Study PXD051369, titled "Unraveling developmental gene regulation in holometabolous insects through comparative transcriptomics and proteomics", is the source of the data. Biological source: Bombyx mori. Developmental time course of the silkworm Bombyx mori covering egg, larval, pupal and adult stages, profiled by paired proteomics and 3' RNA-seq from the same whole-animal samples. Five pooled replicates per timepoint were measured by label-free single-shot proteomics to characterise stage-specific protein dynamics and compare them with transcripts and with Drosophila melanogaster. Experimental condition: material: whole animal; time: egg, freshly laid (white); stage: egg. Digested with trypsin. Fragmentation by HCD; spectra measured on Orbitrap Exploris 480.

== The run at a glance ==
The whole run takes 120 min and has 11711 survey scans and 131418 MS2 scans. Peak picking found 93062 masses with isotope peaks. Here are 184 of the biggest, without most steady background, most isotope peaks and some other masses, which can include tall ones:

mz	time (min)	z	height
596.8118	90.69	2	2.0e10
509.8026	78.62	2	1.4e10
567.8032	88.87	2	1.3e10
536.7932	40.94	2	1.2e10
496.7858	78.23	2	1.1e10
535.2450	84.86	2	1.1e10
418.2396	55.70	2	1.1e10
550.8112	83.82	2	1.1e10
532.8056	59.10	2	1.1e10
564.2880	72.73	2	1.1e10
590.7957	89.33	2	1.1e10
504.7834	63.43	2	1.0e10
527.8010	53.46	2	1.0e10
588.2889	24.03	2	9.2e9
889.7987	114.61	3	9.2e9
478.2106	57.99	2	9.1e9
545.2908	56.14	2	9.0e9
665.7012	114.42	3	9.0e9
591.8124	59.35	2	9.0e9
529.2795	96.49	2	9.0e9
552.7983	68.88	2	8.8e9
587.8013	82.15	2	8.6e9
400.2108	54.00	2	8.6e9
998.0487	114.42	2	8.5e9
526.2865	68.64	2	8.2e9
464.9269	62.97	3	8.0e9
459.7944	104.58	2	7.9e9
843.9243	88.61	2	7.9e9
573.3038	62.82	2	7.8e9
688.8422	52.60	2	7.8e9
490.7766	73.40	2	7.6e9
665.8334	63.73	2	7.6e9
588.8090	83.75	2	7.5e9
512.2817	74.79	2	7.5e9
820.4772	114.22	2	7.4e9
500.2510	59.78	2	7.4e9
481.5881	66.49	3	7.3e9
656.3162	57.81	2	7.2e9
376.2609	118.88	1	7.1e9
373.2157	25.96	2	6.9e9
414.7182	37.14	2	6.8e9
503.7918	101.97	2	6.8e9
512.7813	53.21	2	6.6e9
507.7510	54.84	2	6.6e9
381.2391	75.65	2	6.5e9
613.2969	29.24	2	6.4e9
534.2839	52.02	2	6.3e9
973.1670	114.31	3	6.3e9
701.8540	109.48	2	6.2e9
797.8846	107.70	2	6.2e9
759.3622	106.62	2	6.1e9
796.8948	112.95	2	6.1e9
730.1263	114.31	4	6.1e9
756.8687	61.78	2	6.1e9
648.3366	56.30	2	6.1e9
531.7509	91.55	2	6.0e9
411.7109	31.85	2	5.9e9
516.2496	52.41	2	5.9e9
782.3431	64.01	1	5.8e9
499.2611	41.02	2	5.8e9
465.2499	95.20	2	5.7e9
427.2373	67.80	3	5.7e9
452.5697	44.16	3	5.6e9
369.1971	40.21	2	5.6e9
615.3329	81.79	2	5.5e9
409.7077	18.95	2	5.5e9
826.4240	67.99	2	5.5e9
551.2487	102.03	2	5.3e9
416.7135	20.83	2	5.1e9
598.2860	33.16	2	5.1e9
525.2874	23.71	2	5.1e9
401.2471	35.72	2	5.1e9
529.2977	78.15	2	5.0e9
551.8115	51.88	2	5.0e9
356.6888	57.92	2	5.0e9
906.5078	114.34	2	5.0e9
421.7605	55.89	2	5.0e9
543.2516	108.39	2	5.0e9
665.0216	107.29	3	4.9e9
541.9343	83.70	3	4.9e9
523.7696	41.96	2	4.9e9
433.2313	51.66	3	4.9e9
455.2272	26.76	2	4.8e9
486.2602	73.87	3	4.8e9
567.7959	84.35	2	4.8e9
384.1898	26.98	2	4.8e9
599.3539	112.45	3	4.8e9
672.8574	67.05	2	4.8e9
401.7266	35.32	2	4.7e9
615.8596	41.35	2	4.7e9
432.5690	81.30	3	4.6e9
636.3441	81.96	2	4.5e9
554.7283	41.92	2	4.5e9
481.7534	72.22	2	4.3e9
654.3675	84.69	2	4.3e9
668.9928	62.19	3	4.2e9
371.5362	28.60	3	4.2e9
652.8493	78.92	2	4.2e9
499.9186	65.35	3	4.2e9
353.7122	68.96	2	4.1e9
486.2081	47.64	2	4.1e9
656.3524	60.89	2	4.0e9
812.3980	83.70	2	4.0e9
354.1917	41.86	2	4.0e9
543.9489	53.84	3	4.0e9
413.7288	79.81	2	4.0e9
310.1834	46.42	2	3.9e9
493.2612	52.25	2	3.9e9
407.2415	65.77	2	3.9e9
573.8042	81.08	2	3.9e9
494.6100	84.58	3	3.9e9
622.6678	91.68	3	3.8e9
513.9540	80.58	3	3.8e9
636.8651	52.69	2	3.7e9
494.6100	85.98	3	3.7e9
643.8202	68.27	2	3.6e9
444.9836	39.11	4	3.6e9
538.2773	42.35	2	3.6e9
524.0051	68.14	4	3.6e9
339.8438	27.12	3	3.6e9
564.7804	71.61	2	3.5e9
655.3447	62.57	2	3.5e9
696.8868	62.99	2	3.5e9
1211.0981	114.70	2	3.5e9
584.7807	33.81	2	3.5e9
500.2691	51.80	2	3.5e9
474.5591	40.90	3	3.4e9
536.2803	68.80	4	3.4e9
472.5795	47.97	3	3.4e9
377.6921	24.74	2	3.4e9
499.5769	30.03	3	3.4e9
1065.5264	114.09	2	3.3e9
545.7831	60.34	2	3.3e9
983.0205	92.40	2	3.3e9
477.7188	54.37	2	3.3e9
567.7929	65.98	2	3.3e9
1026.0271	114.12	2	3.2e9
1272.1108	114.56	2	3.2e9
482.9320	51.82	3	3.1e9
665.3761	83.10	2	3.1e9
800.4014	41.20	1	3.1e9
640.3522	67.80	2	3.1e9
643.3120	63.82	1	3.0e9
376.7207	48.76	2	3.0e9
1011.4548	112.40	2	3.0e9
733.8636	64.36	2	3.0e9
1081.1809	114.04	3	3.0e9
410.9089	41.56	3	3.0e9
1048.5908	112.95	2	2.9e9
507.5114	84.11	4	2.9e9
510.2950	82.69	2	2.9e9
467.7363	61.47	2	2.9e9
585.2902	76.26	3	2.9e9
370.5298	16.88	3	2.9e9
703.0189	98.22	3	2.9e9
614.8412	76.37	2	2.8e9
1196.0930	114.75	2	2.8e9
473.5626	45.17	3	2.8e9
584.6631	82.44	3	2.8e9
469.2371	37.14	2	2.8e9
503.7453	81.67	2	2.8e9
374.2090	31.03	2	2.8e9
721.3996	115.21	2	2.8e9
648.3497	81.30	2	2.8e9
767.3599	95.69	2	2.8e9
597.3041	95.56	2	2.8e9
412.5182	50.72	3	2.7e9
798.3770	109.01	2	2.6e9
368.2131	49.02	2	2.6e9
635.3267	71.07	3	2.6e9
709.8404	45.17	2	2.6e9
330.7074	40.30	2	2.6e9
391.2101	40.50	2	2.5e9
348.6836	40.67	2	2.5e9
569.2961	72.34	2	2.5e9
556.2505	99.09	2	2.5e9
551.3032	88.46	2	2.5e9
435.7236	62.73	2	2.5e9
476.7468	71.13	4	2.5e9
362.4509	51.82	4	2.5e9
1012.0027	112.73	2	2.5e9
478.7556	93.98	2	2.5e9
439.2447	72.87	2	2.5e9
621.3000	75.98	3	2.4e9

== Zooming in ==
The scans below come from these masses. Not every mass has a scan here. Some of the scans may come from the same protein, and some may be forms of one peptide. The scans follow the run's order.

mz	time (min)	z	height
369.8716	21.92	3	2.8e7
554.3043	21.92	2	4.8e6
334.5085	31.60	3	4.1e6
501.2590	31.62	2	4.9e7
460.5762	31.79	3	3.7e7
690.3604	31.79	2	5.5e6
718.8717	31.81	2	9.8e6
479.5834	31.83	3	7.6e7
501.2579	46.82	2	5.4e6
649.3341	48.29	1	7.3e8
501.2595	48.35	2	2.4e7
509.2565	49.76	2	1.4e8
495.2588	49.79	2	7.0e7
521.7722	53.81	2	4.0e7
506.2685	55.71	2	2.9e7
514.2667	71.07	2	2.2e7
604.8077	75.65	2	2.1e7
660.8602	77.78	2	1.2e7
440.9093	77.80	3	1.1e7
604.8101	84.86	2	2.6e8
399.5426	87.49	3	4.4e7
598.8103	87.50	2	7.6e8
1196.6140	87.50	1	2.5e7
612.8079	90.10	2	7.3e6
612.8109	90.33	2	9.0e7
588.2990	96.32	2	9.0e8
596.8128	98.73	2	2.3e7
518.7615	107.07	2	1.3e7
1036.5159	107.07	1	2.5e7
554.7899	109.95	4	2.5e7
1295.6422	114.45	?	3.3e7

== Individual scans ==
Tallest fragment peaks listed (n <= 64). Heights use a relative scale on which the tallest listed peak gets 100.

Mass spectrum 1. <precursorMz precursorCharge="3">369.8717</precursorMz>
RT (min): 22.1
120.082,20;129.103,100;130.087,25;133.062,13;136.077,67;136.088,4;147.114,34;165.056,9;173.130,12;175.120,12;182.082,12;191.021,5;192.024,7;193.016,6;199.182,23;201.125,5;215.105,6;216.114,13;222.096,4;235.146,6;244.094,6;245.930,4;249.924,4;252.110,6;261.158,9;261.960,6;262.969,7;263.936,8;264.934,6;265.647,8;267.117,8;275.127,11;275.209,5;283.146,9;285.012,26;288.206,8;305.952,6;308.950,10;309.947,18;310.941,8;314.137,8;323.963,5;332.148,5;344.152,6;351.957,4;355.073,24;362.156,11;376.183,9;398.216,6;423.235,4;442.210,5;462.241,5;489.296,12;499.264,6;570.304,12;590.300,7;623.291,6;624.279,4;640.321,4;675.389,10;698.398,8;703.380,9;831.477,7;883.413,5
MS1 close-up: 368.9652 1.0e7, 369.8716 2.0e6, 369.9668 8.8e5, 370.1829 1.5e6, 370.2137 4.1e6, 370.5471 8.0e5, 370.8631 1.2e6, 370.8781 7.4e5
Interpreted peaks: 120.082 = imm(F), 129.103 = y(1)-H2O, 130.087 = y(1)-NH3, 136.077 = imm(Y), 147.114 = y(1), 235.146 = a(2), 423.235 = y(7)(2+), 499.264 = y(4), 570.304 = y(5), 698.398 = y(6)
Candidate: VYFKAHNTK
P(correct): 99%
Protein: Low molecular mass lipoprotein PBMHP-12 (P09335)

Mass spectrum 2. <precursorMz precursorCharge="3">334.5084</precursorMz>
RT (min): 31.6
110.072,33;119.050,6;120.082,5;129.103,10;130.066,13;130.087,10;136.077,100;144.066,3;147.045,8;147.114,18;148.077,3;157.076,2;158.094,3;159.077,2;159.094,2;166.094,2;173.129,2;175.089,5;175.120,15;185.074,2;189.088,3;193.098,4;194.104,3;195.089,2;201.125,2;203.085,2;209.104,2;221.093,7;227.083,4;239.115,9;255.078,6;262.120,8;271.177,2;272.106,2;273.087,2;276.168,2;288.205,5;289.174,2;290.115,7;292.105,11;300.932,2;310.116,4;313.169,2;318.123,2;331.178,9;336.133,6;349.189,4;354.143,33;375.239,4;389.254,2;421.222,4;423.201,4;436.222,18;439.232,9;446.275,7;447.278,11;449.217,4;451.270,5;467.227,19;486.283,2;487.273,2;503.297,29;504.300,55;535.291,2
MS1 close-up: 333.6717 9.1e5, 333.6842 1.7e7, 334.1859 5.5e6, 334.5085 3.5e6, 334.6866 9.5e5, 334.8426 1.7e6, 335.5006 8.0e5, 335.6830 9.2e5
Interpreted peaks: 110.072 = imm(H), 129.103 = y(1)-H2O, 130.087 = y(1)-NH3, 147.114 = y(1), 159.094 = imm(W), 239.115 = b(2), 331.178 = y(2)-H2O, 336.133 = b(3)-H2O, 349.189 = y(2), 354.143 = b(3), 436.222 = y(3), 439.232 = a(4), 449.217 = b(4)-H2O, 467.227 = b(4), 535.291 = y(4)
Candidate: HTDLVSW[Oxidation]K
P(correct): 90%
Protein: Low molecular mass lipoprotein PBMHP-12 (P09335)

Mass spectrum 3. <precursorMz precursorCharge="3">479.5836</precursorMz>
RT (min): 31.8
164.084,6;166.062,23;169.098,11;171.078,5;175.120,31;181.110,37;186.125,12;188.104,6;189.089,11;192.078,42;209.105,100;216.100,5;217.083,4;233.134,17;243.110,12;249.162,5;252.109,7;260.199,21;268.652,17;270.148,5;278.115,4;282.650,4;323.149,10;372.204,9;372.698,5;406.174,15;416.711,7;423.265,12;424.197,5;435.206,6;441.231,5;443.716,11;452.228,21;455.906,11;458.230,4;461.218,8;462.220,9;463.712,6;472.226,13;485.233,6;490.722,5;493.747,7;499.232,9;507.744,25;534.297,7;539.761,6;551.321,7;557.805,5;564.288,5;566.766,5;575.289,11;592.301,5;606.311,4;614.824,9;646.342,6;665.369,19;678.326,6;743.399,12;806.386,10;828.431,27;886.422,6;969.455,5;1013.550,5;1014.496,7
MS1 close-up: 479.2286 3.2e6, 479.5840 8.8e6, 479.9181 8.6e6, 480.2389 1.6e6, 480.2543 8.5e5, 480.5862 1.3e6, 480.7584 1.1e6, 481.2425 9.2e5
Interpreted peaks: 181.110 = a(2), 188.104 = int. NT-CO, 209.105 = b(2), 216.100 = int. NT, 243.110 = int. NQ, 252.109 = int. HN, 260.199 = y(2), 278.115 = int. YN, 323.149 = b(3), 372.204 = y(8)(3+), 406.174 = int. YNQ, 423.265 = y(3), 424.197 = b(4), 435.206 = b(7)-NH3(2+), 443.716 = b(7)(2+), 455.906 = y(10)(3+), 499.232 = b(8)-NH3(2+), 507.744 = b(8)(2+), 534.297 = y(4)-NH3, 551.321 = y(4), 557.805 = y(8)(2+), 606.311 = y(9)-NH3(2+), 614.824 = y(9)(2+), 665.369 = y(5), 828.431 = y(6), 886.422 = b(7), 1013.550 = y(7)
Candidate: AHNTK[Carbamidomethyl]YNQYLK
P(correct): 90%
Protein: Low molecular mass lipoprotein PBMHP-12 (P09335)

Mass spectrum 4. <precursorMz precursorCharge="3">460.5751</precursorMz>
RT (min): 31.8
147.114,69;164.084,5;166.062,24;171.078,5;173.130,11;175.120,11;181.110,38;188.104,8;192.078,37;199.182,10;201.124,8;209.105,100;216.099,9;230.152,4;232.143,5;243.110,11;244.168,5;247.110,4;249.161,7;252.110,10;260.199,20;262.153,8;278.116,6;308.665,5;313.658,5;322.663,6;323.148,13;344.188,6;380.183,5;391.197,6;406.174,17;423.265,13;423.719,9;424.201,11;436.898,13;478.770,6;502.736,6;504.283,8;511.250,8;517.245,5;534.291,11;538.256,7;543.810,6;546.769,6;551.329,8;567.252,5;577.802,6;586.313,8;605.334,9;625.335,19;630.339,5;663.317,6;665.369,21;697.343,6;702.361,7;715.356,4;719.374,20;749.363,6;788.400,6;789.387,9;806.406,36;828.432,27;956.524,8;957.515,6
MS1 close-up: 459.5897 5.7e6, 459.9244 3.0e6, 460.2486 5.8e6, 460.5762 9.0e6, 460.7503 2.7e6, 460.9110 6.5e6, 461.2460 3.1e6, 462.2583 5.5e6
Relative to scan 3, this peptide measures about 57.03 Da lighter. The peaks in common include scan 3's b(2), b(3), b(4), y(2), y(3), y(4), y(5) and y(6). Shifted by that mass, divided by the ion's charge: that scan's y(7) to 956.524, y(9)(2+) to 586.313, y(10)(3+) to 436.898.
Interpreted peaks: 147.114 = y(1), 181.110 = a(2), 188.104 = int. NT-CO, 209.105 = b(2), 216.099 = int. NT, 230.152 = int. TK, 243.110 = int. NQ, 252.110 = int. HN, 260.199 = y(2), 278.116 = int. YN, 323.148 = b(3), 406.174 = int. YNQ, 423.265 = y(3), 424.201 = b(4), 436.898 = y(10)(3+), 478.770 = y(7)(2+), 534.291 = y(4)-NH3, 551.329 = y(4), 577.802 = y(9)-NH3(2+), 586.313 = y(9)(2+), 665.369 = y(5), 697.343 = b(6)-H2O, 715.356 = b(6), 828.432 = y(6), 956.524 = y(7)
Candidate: AHNTKYNQYLK
P(correct): 99%
Protein: Low molecular mass lipoprotein PBMHP-12 (P09335)
Likely co-fragmented peptide: ISNTLESR, charge 2, m/z 460.25; its peaks: 175.120 = y(1), 201.124 = b(2), 262.153 = y(2), 391.197 = y(3), 504.283 = y(4), 605.334 = y(5), 719.374 = y(6), 806.406 = y(7)

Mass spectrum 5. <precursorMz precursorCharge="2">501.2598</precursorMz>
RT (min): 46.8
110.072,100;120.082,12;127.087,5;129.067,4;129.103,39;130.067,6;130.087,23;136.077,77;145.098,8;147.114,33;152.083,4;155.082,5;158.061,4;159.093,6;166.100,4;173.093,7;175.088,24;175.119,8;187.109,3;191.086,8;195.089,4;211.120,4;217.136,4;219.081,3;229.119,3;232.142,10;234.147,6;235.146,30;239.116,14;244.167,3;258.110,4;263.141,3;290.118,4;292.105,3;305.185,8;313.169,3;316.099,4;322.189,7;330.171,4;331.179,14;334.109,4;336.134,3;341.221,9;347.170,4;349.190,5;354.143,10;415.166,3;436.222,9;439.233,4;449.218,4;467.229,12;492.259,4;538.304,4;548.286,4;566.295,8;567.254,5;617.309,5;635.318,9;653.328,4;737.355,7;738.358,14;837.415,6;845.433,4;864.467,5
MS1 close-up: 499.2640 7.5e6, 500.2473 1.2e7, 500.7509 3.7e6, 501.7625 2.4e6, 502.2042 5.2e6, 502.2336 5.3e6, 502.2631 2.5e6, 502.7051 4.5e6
The same neutral mass as scan 2, in a different charge state, but 15 min later. Shared peaks include that scan's b(2), b(3), b(4), y(1), y(2) and y(3).
Interpreted peaks: 110.072 = imm(H), 129.103 = y(1)-H2O, 130.087 = y(1)-NH3, 147.114 = y(1), 159.093 = imm(W), 211.120 = a(2), 239.116 = b(2), 331.179 = y(2)-H2O, 336.134 = b(3)-H2O, 349.190 = y(2), 354.143 = b(3), 436.222 = y(3), 439.233 = a(4), 449.218 = b(4)-H2O, 467.229 = b(4), 492.259 = precursor-H2O(2+), 538.304 = a(5), 548.286 = b(5)-H2O, 566.295 = b(5), 635.318 = b(6)-H2O, 653.328 = b(6)
Candidate: HTDLVSW[Oxidation]K
P(correct): 90%
Protein: Low molecular mass lipoprotein PBMHP-12 (P09335)

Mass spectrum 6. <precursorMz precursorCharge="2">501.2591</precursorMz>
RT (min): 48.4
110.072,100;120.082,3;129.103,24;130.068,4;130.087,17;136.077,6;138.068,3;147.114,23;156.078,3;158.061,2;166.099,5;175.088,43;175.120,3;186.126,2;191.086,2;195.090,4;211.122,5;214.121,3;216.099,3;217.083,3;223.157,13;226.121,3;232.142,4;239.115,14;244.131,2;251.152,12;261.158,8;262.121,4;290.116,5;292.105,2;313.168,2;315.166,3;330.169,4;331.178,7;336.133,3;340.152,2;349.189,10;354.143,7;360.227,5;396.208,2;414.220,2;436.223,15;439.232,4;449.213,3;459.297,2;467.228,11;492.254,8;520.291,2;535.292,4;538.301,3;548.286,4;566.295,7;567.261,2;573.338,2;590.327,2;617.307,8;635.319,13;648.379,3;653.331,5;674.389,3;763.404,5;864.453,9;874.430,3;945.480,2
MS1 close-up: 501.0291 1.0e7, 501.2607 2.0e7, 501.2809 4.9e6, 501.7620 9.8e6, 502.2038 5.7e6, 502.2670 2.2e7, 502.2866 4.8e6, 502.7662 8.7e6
The same neutral mass as scan 2, in a different charge state, but 17 min later. Shared peaks include that scan's b(2), b(3), b(4), y(1), y(2), y(3) and y(4).
Interpreted peaks: 110.072 = imm(H), 129.103 = y(1)-H2O, 130.087 = y(1)-NH3, 147.114 = y(1), 211.122 = a(2), 217.083 = int. TD, 239.115 = b(2), 262.121 = int. SW[Oxidation]-CO, 290.116 = int. SW[Oxidation], 330.169 = int. TDL, 331.178 = y(2)-H2O, 336.133 = b(3)-H2O, 349.189 = y(2), 354.143 = b(3), 436.223 = y(3), 439.232 = a(4), 449.213 = b(4)-H2O, 467.228 = b(4), 492.254 = precursor-H2O(2+), 535.292 = y(4), 538.301 = a(5), 548.286 = b(5)-H2O, 566.295 = b(5), 635.319 = b(6)-H2O, 648.379 = y(5), 653.331 = b(6), 763.404 = y(6), 864.453 = y(7)
Candidate: HTDLVSW[Oxidation]K
P(correct): 90%
Protein: Low molecular mass lipoprotein PBMHP-12 (P09335)

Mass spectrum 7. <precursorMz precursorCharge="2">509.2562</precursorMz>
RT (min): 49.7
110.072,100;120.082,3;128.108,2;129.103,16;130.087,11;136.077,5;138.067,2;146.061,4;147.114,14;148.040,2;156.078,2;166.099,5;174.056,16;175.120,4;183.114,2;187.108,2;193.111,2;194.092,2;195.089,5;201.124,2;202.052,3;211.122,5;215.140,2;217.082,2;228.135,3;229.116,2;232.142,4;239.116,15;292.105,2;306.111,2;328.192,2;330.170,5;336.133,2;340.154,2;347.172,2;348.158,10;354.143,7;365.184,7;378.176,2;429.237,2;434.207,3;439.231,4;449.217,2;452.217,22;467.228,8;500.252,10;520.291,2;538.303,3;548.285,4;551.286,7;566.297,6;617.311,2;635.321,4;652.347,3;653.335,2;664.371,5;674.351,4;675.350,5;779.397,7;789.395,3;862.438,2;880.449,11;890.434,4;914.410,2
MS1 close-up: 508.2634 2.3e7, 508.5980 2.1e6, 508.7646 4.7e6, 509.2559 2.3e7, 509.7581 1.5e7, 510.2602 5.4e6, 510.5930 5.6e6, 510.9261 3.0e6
Compared with scan 5, this peptide measures about 15.99 Da heavier. Recurring here: scan 5's b(2), b(3), b(4), b(5), b(6) and y(1). Shifted by that mass: scan 5's y(2) to 365.184, y(3) to 452.217.
Interpreted peaks: 110.072 = imm(H), 129.103 = y(1)-H2O, 130.087 = y(1)-NH3, 147.114 = y(1), 187.108 = int. VS, 211.122 = a(2), 217.082 = int. TD, 239.116 = b(2), 306.111 = int. SW[Dioxidation], 330.170 = int. TDL, 336.133 = b(3)-H2O, 347.172 = y(2)-H2O, 348.158 = y(2)-NH3, 354.143 = b(3), 365.184 = y(2), 429.237 = int. TDLV, 434.207 = y(3)-H2O, 439.231 = a(4), 449.217 = b(4)-H2O, 452.217 = y(3), 467.228 = b(4), 500.252 = precursor-H2O(2+), 538.303 = a(5), 548.285 = b(5)-H2O, 551.286 = y(4), 566.297 = b(5), 635.321 = b(6)-H2O, 653.335 = b(6), 664.371 = y(5), 779.397 = y(6), 862.438 = y(7)-H2O, 880.449 = y(7)
Candidate: HTDLVSW[Dioxidation]K
P(correct): 90%
Protein: Low molecular mass lipoprotein PBMHP-12 (P09335)

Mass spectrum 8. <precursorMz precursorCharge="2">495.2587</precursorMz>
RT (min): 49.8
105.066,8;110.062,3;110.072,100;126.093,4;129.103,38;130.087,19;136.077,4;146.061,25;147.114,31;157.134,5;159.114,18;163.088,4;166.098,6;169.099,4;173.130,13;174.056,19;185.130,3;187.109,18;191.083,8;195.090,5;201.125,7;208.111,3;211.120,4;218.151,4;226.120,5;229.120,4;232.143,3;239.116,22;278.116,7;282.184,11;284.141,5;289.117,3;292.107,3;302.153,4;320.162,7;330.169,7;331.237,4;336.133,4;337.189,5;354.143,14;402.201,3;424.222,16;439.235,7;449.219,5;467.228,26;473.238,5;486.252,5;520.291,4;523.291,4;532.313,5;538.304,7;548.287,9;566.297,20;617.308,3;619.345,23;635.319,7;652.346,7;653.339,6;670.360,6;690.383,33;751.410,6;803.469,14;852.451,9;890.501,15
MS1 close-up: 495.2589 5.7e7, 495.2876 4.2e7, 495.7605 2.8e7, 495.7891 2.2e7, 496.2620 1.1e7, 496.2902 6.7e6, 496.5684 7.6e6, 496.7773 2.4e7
Relative to scan 2, this peptide measures about 12.00 Da lighter. Shared peaks include that scan's b(2), b(3), b(4) and y(1). Moved by the same mass: scan 2's y(2) to 337.189, y(3) to 424.222, y(4) to 523.291.
Interpreted peaks: 110.072 = imm(H), 129.103 = y(1)-H2O, 130.087 = y(1)-NH3, 147.114 = y(1), 159.114 = int. VS-CO, 169.099 = int. VS-H2O, 187.109 = int. VS, 201.125 = int. DL-CO, 211.120 = a(2), 229.120 = int. DL, 239.116 = b(2), 278.116 = int. SW[Trp->Kynurenin], 320.162 = y(2)-NH3, 330.169 = int. TDL, 336.133 = b(3)-H2O, 337.189 = y(2), 354.143 = b(3), 424.222 = y(3), 439.235 = a(4), 449.219 = b(4)-H2O, 467.228 = b(4), 486.252 = precursor-H2O(2+), 523.291 = y(4), 538.304 = a(5), 548.287 = b(5)-H2O, 566.297 = b(5), 619.345 = y(5)-NH3, 635.319 = b(6)-H2O, 751.410 = y(6), 852.451 = y(7)
Candidate: HTDLVSW[Trp->Kynurenin]K
P(correct): 90%
Protein: Low molecular mass lipoprotein PBMHP-12 (P09335)

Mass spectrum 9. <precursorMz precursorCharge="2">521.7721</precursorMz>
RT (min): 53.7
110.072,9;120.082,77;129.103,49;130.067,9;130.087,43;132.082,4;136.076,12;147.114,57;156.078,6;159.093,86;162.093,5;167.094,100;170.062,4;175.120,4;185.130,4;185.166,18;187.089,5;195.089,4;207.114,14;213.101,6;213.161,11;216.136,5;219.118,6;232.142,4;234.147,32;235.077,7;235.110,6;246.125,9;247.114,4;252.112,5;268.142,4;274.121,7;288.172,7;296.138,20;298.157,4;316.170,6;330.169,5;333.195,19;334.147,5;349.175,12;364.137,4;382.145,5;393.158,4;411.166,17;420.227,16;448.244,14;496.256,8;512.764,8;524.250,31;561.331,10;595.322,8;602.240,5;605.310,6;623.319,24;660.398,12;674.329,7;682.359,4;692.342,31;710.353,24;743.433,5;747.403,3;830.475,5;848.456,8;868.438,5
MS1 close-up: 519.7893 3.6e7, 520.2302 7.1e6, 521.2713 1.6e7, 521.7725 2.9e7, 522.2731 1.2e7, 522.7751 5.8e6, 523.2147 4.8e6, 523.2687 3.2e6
Interpreted peaks: 110.072 = imm(H), 129.103 = y(1)-H2O, 130.087 = y(1)-NH3, 147.114 = y(1), 159.093 = imm(W), 167.094 = a(1), 185.166 = int. LV-CO, 213.161 = int. LV, 246.125 = int. SW-CO, 268.142 = a(2), 274.121 = int. SW, 296.138 = b(2), 316.170 = y(2)-NH3, 330.169 = int. TDL, 333.195 = y(2), 393.158 = b(3)-H2O, 411.166 = b(3), 420.227 = y(3), 496.256 = a(4), 512.764 = precursor-H2O(2+), 524.250 = b(4), 595.322 = a(5), 605.310 = b(5)-H2O, 623.319 = b(5), 682.359 = a(6), 692.342 = b(6)-H2O, 710.353 = b(6), 747.403 = y(6), 848.456 = y(7)
Candidate: H[Carbamidomethyl]TDLVSWK
P(correct): 70%
Other candidates: [Carbamidomethyl]-HTDLVSWK, 20%
Localization is not certain.
Protein: Low molecular mass lipoprotein PBMHP-12 (P09335)

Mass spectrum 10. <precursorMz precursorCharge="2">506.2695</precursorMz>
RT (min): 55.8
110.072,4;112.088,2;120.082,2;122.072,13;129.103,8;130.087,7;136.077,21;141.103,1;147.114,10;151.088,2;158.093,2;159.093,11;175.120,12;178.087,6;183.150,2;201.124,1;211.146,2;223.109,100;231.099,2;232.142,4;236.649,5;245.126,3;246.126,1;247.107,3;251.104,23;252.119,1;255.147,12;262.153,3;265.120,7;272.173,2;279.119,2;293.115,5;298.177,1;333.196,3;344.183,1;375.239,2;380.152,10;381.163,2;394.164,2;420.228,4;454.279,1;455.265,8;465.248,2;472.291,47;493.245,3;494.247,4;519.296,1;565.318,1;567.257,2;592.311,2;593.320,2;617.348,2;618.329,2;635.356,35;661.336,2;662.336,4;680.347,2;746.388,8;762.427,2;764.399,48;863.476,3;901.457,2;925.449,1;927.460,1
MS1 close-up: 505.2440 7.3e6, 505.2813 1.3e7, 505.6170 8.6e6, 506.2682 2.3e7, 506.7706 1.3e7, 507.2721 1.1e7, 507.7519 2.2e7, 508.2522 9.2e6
Interpreted peaks: 110.072 = imm(H), 129.103 = y(1)-H2O, 130.087 = y(1)-NH3, 147.114 = y(1), 159.093 = imm(W), 333.196 = y(2), 420.228 = y(3), 465.248 = a(4), 493.245 = b(4), 519.296 = y(4), 592.311 = b(5), 661.336 = b(6)-H2O
Candidate: [Delta:H(2)C(2)]-HTDLVSWK
P(correct): 40%
Protein: Low molecular mass lipoprotein PBMHP-12 (P09335), if the peptide is right

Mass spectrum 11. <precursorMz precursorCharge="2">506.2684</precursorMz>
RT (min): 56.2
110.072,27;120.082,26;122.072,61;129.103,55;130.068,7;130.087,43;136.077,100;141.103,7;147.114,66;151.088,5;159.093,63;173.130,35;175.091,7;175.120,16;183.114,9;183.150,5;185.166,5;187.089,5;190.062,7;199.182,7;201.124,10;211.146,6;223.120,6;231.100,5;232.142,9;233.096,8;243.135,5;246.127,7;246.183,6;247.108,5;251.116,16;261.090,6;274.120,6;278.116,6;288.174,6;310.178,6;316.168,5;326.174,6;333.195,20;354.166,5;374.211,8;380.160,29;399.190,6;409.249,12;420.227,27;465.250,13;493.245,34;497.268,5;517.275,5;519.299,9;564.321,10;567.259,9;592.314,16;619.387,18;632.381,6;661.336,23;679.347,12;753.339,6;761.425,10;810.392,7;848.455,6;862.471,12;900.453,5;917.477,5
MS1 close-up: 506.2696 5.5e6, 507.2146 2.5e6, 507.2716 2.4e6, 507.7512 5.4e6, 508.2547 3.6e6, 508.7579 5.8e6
Interpreted peaks: 110.072 = imm(H), 129.103 = y(1)-H2O, 130.087 = y(1)-NH3, 147.114 = y(1), 159.093 = imm(W), 316.168 = y(2)-NH3, 333.195 = y(2), 374.211 = y(6)(2+), 380.160 = b(3), 420.227 = y(3), 465.250 = a(4), 493.245 = b(4), 497.268 = precursor-H2O(2+), 519.299 = y(4), 564.321 = a(5), 592.314 = b(5), 632.381 = y(5), 661.336 = b(6)-H2O, 679.347 = b(6), 848.455 = y(7)
Candidate: [Delta:H(2)C(2)]-HTDLVSWK
P(correct): 90%
Protein: Low molecular mass lipoprotein PBMHP-12 (P09335)

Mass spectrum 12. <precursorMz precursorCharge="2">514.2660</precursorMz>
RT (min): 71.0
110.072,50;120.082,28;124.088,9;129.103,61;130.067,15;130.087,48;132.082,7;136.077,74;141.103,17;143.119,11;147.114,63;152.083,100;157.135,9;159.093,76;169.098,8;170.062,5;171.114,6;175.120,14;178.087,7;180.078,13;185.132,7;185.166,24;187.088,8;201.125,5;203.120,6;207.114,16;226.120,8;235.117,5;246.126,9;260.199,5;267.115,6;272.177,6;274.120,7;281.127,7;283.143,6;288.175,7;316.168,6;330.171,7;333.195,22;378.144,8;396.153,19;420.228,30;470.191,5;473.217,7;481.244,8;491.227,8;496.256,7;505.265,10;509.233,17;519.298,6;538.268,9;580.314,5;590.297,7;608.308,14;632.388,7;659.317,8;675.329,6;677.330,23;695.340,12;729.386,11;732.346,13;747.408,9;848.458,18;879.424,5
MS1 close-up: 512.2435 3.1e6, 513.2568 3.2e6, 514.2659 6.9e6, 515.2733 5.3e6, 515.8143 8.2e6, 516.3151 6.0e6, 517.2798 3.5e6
Relative to scan 11, the neutral mass is about 16.00 Da heavier. Recurring here: that scan's y(1), y(2), y(3), y(4), y(5) and y(7). Shifted by that mass: scan 11's b(3) to 396.153, b(5) to 608.308, b(6) to 695.340.
Interpreted peaks: 110.072 = imm(H), 129.103 = y(1)-H2O, 130.087 = y(1)-NH3, 147.114 = y(1), 152.083 = a(1), 159.093 = imm(W), 180.078 = b(1), 246.126 = int. SW-CO, 274.120 = int. SW, 281.127 = b(2), 316.168 = y(2)-NH3, 330.171 = int. TDL, 333.195 = y(2), 378.144 = b(3)-H2O, 396.153 = b(3), 420.228 = y(3), 491.227 = b(4)-H2O, 505.265 = precursor-H2O(2+), 519.298 = y(4), 580.314 = a(5), 590.297 = b(5)-H2O, 608.308 = b(5), 632.388 = y(5), 677.330 = b(6)-H2O, 695.340 = b(6), 747.408 = y(6), 848.458 = y(7)
Candidate: [Acetyl]-HTDLVSWK
P(correct): 85%
Protein: Low molecular mass lipoprotein PBMHP-12 (P09335)

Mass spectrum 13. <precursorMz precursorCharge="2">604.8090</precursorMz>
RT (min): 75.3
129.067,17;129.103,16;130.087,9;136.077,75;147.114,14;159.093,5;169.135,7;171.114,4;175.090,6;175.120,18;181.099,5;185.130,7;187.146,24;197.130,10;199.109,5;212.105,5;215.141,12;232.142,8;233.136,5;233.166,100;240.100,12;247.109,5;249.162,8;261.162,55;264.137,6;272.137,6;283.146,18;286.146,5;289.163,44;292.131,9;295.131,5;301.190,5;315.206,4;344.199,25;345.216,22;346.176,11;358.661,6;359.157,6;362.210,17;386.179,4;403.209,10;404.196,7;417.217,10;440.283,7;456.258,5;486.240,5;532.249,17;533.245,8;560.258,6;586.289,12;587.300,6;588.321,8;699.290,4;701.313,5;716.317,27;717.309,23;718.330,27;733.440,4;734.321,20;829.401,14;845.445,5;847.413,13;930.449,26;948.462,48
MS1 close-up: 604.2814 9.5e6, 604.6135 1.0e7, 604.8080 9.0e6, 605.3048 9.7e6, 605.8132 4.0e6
Interpreted peaks: 159.093 = imm(W), 175.120 = y(1), 187.146 = int. IT-CO, 197.130 = int. IT-H2O, 215.141 = int. IT, 233.166 = a(2), 261.162 = b(2), 272.137 = y(2)-NH3, 289.163 = y(2), 344.199 = b(3)-H2O, 358.661 = y(5)-H2O(2+), 359.157 = y(5)-NH3(2+), 362.210 = b(3), 386.179 = y(3)-NH3, 403.209 = y(3), 417.217 = int. TLW[Oxidation], 532.249 = y(4), 716.317 = y(5)-H2O, 717.309 = y(5)-NH3, 734.321 = y(5), 829.401 = y(6)-H2O, 847.413 = y(6), 930.449 = y(7)-H2O, 948.462 = y(7)
Candidate: FITLW[Oxidation]ENNR
P(correct): 70%
Protein: Low molecular mass lipoprotein PBMHP-12 (P09335) (or a close relative), if the peptide is right

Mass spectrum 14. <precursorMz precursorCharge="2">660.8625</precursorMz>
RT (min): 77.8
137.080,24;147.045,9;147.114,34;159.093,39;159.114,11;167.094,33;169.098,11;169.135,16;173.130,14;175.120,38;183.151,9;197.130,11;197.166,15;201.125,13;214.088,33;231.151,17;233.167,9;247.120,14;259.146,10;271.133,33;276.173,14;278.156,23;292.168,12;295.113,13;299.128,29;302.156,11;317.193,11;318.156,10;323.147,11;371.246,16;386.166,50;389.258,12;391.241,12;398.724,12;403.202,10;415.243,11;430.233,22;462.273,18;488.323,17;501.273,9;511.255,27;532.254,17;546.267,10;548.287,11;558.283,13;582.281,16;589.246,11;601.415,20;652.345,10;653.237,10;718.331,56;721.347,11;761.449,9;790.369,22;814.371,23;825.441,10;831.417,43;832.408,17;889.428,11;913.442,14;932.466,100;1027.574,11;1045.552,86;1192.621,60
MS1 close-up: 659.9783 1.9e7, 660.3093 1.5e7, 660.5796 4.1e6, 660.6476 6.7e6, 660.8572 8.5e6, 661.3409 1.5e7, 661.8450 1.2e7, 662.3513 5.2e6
Interpreted peaks: 159.093 = imm(W), 175.120 = y(1), 259.146 = b(2)-NH3, 276.173 = b(2), 371.246 = b(3)-H2O, 389.258 = b(3), 532.254 = y(4), 652.345 = precursor-NH3(2+), 718.331 = y(5), 831.417 = y(6), 932.466 = y(7), 1045.552 = y(8), 1192.621 = y(9)
Candidate: KFITLWENNR
P(correct): 99%
Protein: Low molecular mass lipoprotein PBMHP-12 (P09335) (or a close relative)

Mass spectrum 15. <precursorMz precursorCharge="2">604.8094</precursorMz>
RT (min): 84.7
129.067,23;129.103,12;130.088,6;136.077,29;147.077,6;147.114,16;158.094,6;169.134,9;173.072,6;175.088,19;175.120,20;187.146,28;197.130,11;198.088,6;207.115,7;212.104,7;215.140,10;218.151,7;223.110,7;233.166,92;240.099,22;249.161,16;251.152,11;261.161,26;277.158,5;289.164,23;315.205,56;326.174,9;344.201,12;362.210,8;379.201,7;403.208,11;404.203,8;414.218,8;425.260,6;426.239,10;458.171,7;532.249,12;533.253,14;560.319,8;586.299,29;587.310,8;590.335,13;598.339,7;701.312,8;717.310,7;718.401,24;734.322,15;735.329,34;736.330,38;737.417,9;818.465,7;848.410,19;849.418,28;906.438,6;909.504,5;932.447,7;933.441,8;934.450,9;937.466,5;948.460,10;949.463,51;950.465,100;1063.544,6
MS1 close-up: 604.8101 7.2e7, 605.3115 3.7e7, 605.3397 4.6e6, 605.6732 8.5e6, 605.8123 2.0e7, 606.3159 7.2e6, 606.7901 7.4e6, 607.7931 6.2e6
Interpreted peaks: 158.094 = y(1)-NH3, 175.120 = y(1), 233.166 = a(2), 261.161 = b(2), 289.164 = y(2), 344.201 = b(3)-H2O, 362.210 = b(3), 403.208 = y(3), 532.249 = y(4), 734.322 = y(5), 948.460 = y(7)
Candidate: FITLW[Oxidation]ENNR
P(correct): 90%
Protein: Low molecular mass lipoprotein PBMHP-12 (P09335) (or a close relative)

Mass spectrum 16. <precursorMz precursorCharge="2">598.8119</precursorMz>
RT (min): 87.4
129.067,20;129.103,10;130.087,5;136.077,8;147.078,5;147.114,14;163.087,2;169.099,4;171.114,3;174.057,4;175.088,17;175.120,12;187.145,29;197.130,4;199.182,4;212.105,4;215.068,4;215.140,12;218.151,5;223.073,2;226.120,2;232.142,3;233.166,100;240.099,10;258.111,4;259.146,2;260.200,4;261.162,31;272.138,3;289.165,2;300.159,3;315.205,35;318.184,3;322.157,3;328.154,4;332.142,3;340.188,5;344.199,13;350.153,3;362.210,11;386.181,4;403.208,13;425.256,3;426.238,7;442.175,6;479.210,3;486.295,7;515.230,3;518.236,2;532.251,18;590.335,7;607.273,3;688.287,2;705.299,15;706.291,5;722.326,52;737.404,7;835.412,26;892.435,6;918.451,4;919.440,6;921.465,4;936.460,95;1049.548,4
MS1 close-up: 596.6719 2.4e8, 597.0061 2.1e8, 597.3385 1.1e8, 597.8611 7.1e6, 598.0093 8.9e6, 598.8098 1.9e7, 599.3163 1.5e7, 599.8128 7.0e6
Against scan 15, the neutral mass is about 11.99 Da lighter. Shared peaks include that scan's b(2), b(3), y(1), y(2), y(3) and y(4). Shifted by that mass: that scan's y(5) to 722.326, y(7) to 936.460.
Interpreted peaks: 175.120 = y(1), 187.145 = int. IT-CO, 197.130 = int. IT-H2O, 215.140 = int. IT, 233.166 = a(2), 261.162 = b(2), 272.138 = y(2)-NH3, 289.165 = y(2), 344.199 = b(3)-H2O, 362.210 = b(3), 386.181 = y(3)-NH3, 403.208 = y(3), 532.251 = y(4), 705.299 = y(5)-NH3, 722.326 = y(5), 835.412 = y(6), 918.451 = y(7)-H2O, 919.440 = y(7)-NH3, 936.460 = y(7), 1049.548 = y(8)
Candidate: FITLW[Trp->Kynurenin]ENNR
P(correct): 90%
Protein: Low molecular mass lipoprotein PBMHP-12 (P09335) (or a close relative)

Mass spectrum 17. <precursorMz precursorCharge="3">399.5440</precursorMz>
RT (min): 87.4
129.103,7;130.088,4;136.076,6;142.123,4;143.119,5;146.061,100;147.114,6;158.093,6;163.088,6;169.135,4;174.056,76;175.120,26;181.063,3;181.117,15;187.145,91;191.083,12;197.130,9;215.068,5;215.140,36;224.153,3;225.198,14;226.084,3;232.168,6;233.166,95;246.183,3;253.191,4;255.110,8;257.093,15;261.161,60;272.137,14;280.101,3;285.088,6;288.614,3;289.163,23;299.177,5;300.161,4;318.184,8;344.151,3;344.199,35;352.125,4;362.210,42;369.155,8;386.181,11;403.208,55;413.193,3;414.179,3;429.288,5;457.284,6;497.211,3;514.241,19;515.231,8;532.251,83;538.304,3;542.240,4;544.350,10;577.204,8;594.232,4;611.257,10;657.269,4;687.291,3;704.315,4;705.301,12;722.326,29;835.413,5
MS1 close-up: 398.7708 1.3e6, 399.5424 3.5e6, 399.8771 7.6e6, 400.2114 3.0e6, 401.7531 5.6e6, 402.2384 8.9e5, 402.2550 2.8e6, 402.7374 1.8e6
Same neutral mass as scan 16, at another charge and at about the same time. Shared peaks include scan 16's b(2), b(3), y(1), y(2), y(3), y(4), y(5) and y(6).
Interpreted peaks: 158.093 = y(1)-NH3, 175.120 = y(1), 187.145 = int. IT-CO, 197.130 = int. IT-H2O, 215.140 = int. IT, 233.166 = a(2), 261.161 = b(2), 272.137 = y(2)-NH3, 289.163 = y(2), 344.199 = b(3)-H2O, 362.210 = b(3), 386.181 = y(3)-NH3, 403.208 = y(3), 457.284 = b(4)-H2O, 514.241 = y(4)-H2O, 532.251 = y(4), 704.315 = y(5)-H2O, 705.301 = y(5)-NH3, 722.326 = y(5), 835.413 = y(6)
Candidate: FITLW[Trp->Kynurenin]ENNR
P(correct): 90%
Protein: Low molecular mass lipoprotein PBMHP-12 (P09335) (or a close relative)

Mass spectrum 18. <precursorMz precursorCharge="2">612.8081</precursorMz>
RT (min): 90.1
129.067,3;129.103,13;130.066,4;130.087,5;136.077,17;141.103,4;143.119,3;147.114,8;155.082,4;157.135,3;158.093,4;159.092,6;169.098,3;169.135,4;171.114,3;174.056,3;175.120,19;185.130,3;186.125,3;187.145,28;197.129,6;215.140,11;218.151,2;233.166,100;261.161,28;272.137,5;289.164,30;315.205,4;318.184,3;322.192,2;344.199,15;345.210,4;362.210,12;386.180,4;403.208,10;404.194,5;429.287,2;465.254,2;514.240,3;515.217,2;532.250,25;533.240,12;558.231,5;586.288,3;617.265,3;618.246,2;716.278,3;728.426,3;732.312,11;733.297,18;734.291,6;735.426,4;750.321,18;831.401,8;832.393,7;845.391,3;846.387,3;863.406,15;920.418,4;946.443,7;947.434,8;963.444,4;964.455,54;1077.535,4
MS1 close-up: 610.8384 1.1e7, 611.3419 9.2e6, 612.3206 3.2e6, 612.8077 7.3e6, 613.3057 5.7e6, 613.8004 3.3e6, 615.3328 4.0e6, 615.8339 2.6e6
Relative to scan 15, the neutral mass is about 16.00 Da heavier. The peaks in common include that scan's b(2), b(3), y(1), y(2), y(3) and y(4). Shifted by that mass: that scan's y(5) to 750.321, y(7) to 964.455.
Interpreted peaks: 158.093 = y(1)-NH3, 159.092 = imm(W), 175.120 = y(1), 187.145 = int. IT-CO, 197.129 = int. IT-H2O, 215.140 = int. IT, 233.166 = a(2), 261.161 = b(2), 272.137 = y(2)-NH3, 289.164 = y(2), 344.199 = b(3)-H2O, 362.210 = b(3), 386.180 = y(3)-NH3, 403.208 = y(3), 514.240 = y(4)-H2O, 532.250 = y(4), 732.312 = y(5)-H2O, 733.297 = y(5)-NH3, 750.321 = y(5), 845.391 = y(6)-H2O, 846.387 = y(6)-NH3, 863.406 = y(6), 946.443 = y(7)-H2O, 947.434 = y(7)-NH3, 964.455 = y(7), 1077.535 = y(8)
Candidate: FITLW[Dioxidation]ENNR
P(correct): 90%
Protein: Low molecular mass lipoprotein PBMHP-12 (P09335) (or a close relative)

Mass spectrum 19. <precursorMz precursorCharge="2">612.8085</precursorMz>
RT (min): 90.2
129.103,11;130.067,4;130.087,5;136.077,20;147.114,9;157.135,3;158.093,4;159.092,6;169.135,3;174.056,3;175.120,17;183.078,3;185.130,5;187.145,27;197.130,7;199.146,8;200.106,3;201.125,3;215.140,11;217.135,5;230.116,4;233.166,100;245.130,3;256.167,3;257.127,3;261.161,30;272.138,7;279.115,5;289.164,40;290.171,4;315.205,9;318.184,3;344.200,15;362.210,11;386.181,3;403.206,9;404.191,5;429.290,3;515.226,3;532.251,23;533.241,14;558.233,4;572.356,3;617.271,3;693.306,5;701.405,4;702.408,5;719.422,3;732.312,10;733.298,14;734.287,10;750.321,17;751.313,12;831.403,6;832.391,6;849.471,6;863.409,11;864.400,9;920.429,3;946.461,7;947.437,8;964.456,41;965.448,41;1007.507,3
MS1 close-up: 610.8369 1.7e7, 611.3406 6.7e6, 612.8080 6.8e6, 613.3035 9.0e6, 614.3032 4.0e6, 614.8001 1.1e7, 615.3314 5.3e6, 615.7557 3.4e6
The same precursor as scan 18 and at about the same time. The peaks in common include scan 18's b(3), y(1), y(2), y(3), y(4), y(5), y(6) and y(7).
Interpreted peaks: 158.093 = y(1)-NH3, 159.092 = imm(W), 175.120 = y(1), 187.145 = int. IT-CO, 197.130 = int. IT-H2O, 215.140 = int. IT, 233.166 = a(2), 261.161 = b(2), 272.138 = y(2)-NH3, 289.164 = y(2), 344.200 = b(3)-H2O, 362.210 = b(3), 386.181 = y(3)-NH3, 403.206 = y(3), 515.226 = y(4)-NH3, 532.251 = y(4), 732.312 = y(5)-H2O, 733.298 = y(5)-NH3, 750.321 = y(5), 863.409 = y(6), 964.456 = y(7)
Candidate: FITLW[Dioxidation]ENNR
P(correct): 90%
Protein: Low molecular mass lipoprotein PBMHP-12 (P09335) (or a close relative)

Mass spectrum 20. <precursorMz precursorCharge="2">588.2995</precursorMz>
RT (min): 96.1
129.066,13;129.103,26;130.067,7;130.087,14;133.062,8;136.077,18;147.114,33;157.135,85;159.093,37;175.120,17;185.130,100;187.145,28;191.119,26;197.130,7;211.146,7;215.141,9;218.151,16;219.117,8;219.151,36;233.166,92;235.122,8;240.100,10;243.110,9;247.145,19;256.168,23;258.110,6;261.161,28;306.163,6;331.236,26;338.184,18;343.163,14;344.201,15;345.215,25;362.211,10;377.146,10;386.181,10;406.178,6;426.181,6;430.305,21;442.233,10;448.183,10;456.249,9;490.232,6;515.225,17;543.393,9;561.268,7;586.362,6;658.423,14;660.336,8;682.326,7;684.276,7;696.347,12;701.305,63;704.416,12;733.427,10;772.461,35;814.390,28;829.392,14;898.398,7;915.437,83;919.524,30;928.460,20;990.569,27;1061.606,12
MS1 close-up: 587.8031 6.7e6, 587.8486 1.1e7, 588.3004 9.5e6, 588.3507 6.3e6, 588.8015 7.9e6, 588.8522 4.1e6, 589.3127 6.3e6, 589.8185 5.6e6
Interpreted peaks: 159.093 = imm(W), 175.120 = y(1), 233.166 = a(2), 261.161 = b(2), 344.201 = b(3)-H2O, 362.211 = b(3), 386.181 = y(3), 515.225 = y(4), 684.276 = y(5)-NH3, 701.305 = y(5), 814.390 = y(6), 915.437 = y(7)
Candidate: FITLWEN[Ammonia-loss]NR
P(correct): 35%
Other candidates: FITLWENN[Ammonia-loss]R, 35%
Localization is not certain.
Protein: Low molecular mass lipoprotein PBMHP-12 (P09335) (or a close relative), if the peptide is right

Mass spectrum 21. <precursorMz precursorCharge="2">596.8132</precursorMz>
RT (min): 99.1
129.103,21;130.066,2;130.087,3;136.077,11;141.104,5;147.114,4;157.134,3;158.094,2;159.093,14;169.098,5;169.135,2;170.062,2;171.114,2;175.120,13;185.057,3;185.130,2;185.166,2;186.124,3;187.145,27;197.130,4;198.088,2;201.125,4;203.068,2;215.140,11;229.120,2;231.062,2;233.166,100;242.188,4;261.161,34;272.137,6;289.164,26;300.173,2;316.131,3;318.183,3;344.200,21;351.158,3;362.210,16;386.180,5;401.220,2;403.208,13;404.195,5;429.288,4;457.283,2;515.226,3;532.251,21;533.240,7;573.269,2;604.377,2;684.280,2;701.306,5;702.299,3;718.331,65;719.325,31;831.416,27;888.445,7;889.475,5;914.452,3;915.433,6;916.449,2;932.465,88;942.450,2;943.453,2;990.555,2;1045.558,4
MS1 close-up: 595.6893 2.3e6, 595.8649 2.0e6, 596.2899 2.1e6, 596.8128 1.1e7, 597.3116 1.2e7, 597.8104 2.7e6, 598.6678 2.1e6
Against scan 16, the neutral mass is about 4.00 Da lighter. Shared peaks include scan 16's b(2), b(3), y(1), y(2), y(3) and y(4). Shifted by that mass: scan 16's y(5) to 718.331, y(6) to 831.416, y(7) to 932.465, y(8) to 1045.558.
Interpreted peaks: 158.094 = y(1)-NH3, 159.093 = imm(W), 175.120 = y(1), 187.145 = int. IT-CO, 197.130 = int. IT-H2O, 215.140 = int. IT, 233.166 = a(2), 261.161 = b(2), 272.137 = y(2)-NH3, 289.164 = y(2), 300.173 = int. LW, 316.131 = int. WE, 344.200 = b(3)-H2O, 351.158 = y(5)-NH3(2+), 362.210 = b(3), 386.180 = y(3)-NH3, 401.220 = int. TLW, 403.208 = y(3), 457.283 = b(4)-H2O, 515.226 = y(4)-NH3, 532.251 = y(4), 701.306 = y(5)-NH3, 718.331 = y(5), 831.416 = y(6), 914.452 = y(7)-H2O, 915.433 = y(7)-NH3, 932.465 = y(7), 1045.558 = y(8)
Candidate: FITLWENNR
P(correct): 99%
Protein: Low molecular mass lipoprotein PBMHP-12 (P09335) (or a close relative)

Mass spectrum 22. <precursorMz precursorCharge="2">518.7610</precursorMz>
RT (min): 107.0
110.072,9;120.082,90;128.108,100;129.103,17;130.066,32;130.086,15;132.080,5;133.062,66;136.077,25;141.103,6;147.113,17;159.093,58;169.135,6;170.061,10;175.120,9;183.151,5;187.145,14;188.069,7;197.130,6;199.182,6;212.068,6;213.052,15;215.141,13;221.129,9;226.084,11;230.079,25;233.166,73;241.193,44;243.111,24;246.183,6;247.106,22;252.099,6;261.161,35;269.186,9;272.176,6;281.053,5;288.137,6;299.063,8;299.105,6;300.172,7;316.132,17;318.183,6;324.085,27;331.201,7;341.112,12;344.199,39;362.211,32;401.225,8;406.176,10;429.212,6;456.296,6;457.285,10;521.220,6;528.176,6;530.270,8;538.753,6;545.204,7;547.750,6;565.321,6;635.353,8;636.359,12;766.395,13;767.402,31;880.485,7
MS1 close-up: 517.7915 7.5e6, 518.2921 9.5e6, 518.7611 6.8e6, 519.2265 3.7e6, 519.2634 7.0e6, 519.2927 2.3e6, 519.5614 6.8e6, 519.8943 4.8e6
Compared with scan 21, the neutral mass is about 156.10 Da lighter. Recurring here: scan 21's b(2) and b(3). Shifted by that mass: scan 21's y(2) to 133.062 (y(1) here), y(3) to 247.106 (y(2) here).
Interpreted peaks: 120.082 = imm(F), 133.062 = y(1), 159.093 = imm(W), 187.145 = int. IT-CO, 197.130 = int. IT-H2O, 215.141 = int. IT, 230.079 = y(2)-NH3, 233.166 = a(2), 247.106 = y(2), 261.161 = b(2), 272.176 = int. LW-CO, 300.172 = int. LW, 316.132 = int. WE, 344.199 = b(3)-H2O, 362.211 = b(3), 429.212 = int. LWE, 457.285 = b(4)-H2O, 545.204 = y(4)-NH3
Candidate: FITLWENN
P(correct): 90%
Protein: Low molecular mass lipoprotein PBMHP-12 (P09335) (or a close relative)

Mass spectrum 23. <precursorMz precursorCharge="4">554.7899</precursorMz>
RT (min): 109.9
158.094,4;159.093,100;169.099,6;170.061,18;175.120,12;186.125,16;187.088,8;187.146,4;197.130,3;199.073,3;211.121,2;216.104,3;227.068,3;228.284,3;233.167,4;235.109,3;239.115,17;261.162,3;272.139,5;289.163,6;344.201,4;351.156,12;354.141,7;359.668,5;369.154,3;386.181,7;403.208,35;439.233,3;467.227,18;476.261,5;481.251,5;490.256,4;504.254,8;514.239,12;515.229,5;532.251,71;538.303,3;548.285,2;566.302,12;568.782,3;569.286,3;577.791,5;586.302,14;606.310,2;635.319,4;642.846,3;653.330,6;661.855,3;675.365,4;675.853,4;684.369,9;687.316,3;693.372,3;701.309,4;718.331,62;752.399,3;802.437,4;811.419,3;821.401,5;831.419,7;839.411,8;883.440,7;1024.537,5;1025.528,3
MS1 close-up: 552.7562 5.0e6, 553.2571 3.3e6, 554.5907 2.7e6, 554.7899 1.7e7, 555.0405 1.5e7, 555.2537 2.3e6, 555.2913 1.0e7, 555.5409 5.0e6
Relative to scan 14, this peptide measures about 895.42 Da heavier. The peaks in common include scan 14's y(1), y(4), y(5) and y(6).
Interpreted peaks: 158.094 = y(1)-NH3, 159.093 = imm(W), 175.120 = y(1), 211.121 = a(2), 233.167 = int. FI-CO, 239.115 = b(2), 261.162 = int. FI, 272.139 = y(2)-NH3, 289.163 = y(2), 351.156 = y(5)-NH3(2+), 354.141 = b(3), 359.668 = y(5)(2+), 386.181 = y(3)-NH3, 403.208 = y(3), 439.233 = a(4), 467.227 = b(4), 504.254 = b(8)-NH3(2+), 514.239 = y(4)-H2O, 515.229 = y(4)-NH3, 532.251 = y(4), 538.303 = a(5), 548.285 = b(5)-H2O, 566.302 = b(5), 577.791 = b(9)-NH3(2+), 586.302 = b(9)(2+), 606.310 = int. SWK[Carbamidomethyl]F, 635.319 = b(6)-H2O, 642.846 = b(10)(2+), 653.330 = b(6), 684.369 = b(11)-H2O(2+), 693.372 = b(11)(2+), 701.309 = y(5)-NH3, 718.331 = y(5), 811.419 = a(7), 821.401 = b(7)-H2O, 831.419 = y(6), 839.411 = b(7), 1024.537 = b(8)
Candidate: HTDLVSWK[Carbamidomethyl]FITLWENNR
P(correct): 90%
Protein: Low molecular mass lipoprotein PBMHP-12 (P09335)

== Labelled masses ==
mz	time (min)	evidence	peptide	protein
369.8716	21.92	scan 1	VYFKAHNTK	Low molecular mass lipoprotein PBMHP-12 (P09335)
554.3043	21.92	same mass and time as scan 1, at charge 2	VYFKAHNTK	Low molecular mass lipoprotein PBMHP-12 (P09335)
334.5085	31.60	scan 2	HTDLVSW[Oxidation]K	Low molecular mass lipoprotein PBMHP-12 (P09335)
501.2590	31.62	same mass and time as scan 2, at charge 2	HTDLVSW[Oxidation]K	Low molecular mass lipoprotein PBMHP-12 (P09335)
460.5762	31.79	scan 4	AHNTKYNQYLK	Low molecular mass lipoprotein PBMHP-12 (P09335)
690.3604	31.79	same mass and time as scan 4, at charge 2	AHNTKYNQYLK	Low molecular mass lipoprotein PBMHP-12 (P09335)
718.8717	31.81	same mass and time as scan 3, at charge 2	AHNTK[Carbamidomethyl]YNQYLK	Low molecular mass lipoprotein PBMHP-12 (P09335)
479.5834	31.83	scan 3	AHNTK[Carbamidomethyl]YNQYLK	Low molecular mass lipoprotein PBMHP-12 (P09335)
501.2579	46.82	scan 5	HTDLVSW[Oxidation]K	Low molecular mass lipoprotein PBMHP-12 (P09335)
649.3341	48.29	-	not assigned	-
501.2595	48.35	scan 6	HTDLVSW[Oxidation]K	Low molecular mass lipoprotein PBMHP-12 (P09335)
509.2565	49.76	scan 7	HTDLVSW[Dioxidation]K	Low molecular mass lipoprotein PBMHP-12 (P09335)
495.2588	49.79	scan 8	HTDLVSW[Trp->Kynurenin]K	Low molecular mass lipoprotein PBMHP-12 (P09335)
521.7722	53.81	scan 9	H[Carbamidomethyl]TDLVSWK (site uncertain)	Low molecular mass lipoprotein PBMHP-12 (P09335)
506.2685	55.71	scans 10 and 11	[Delta:H(2)C(2)]-HTDLVSWK	Low molecular mass lipoprotein PBMHP-12 (P09335)
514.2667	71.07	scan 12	[Acetyl]-HTDLVSWK	Low molecular mass lipoprotein PBMHP-12 (P09335)
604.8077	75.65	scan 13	FITLW[Oxidation]ENNR (uncertain)	Low molecular mass lipoprotein PBMHP-12 (P09335) (or a close relative), if the peptide is right
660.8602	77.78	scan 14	KFITLWENNR	Low molecular mass lipoprotein PBMHP-12 (P09335) (or a close relative)
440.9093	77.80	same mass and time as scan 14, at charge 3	KFITLWENNR	Low molecular mass lipoprotein PBMHP-12 (P09335) (or a close relative)
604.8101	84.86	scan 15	FITLW[Oxidation]ENNR	Low molecular mass lipoprotein PBMHP-12 (P09335) (or a close relative)
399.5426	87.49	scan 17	FITLW[Trp->Kynurenin]ENNR	Low molecular mass lipoprotein PBMHP-12 (P09335) (or a close relative)
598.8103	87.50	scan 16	FITLW[Trp->Kynurenin]ENNR	Low molecular mass lipoprotein PBMHP-12 (P09335) (or a close relative)
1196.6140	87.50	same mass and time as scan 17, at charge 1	FITLW[Trp->Kynurenin]ENNR	Low molecular mass lipoprotein PBMHP-12 (P09335) (or a close relative)
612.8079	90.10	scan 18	FITLW[Dioxidation]ENNR	Low molecular mass lipoprotein PBMHP-12 (P09335) (or a close relative)
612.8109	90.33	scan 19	FITLW[Dioxidation]ENNR	Low molecular mass lipoprotein PBMHP-12 (P09335) (or a close relative)
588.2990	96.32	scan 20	FITLWEN[Ammonia-loss]NR (only a guess)	Low molecular mass lipoprotein PBMHP-12 (P09335) (or a close relative), if the peptide is right
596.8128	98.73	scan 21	FITLWENNR	Low molecular mass lipoprotein PBMHP-12 (P09335) (or a close relative)
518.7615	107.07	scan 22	FITLWENN	Low molecular mass lipoprotein PBMHP-12 (P09335) (or a close relative)
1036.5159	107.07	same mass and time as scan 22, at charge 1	FITLWENN	Low molecular mass lipoprotein PBMHP-12 (P09335) (or a close relative)
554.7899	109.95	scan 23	HTDLVSWK[Carbamidomethyl]FITLWENNR	Low molecular mass lipoprotein PBMHP-12 (P09335)
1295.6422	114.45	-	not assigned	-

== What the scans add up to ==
- Scans 1, 2, 3, 4, 5, 6, 7, 8, 9, 11, 12, 14, 15, 16, 17, 18, 19, 21, 22 and 23: 7 peptides of Low molecular mass lipoprotein PBMHP-12 (P09335). These scans cover residues 146-177 of its 264 residues. 3 of the peptides could also come from a close relative. Scans 10, 13 and 20 may belong here too.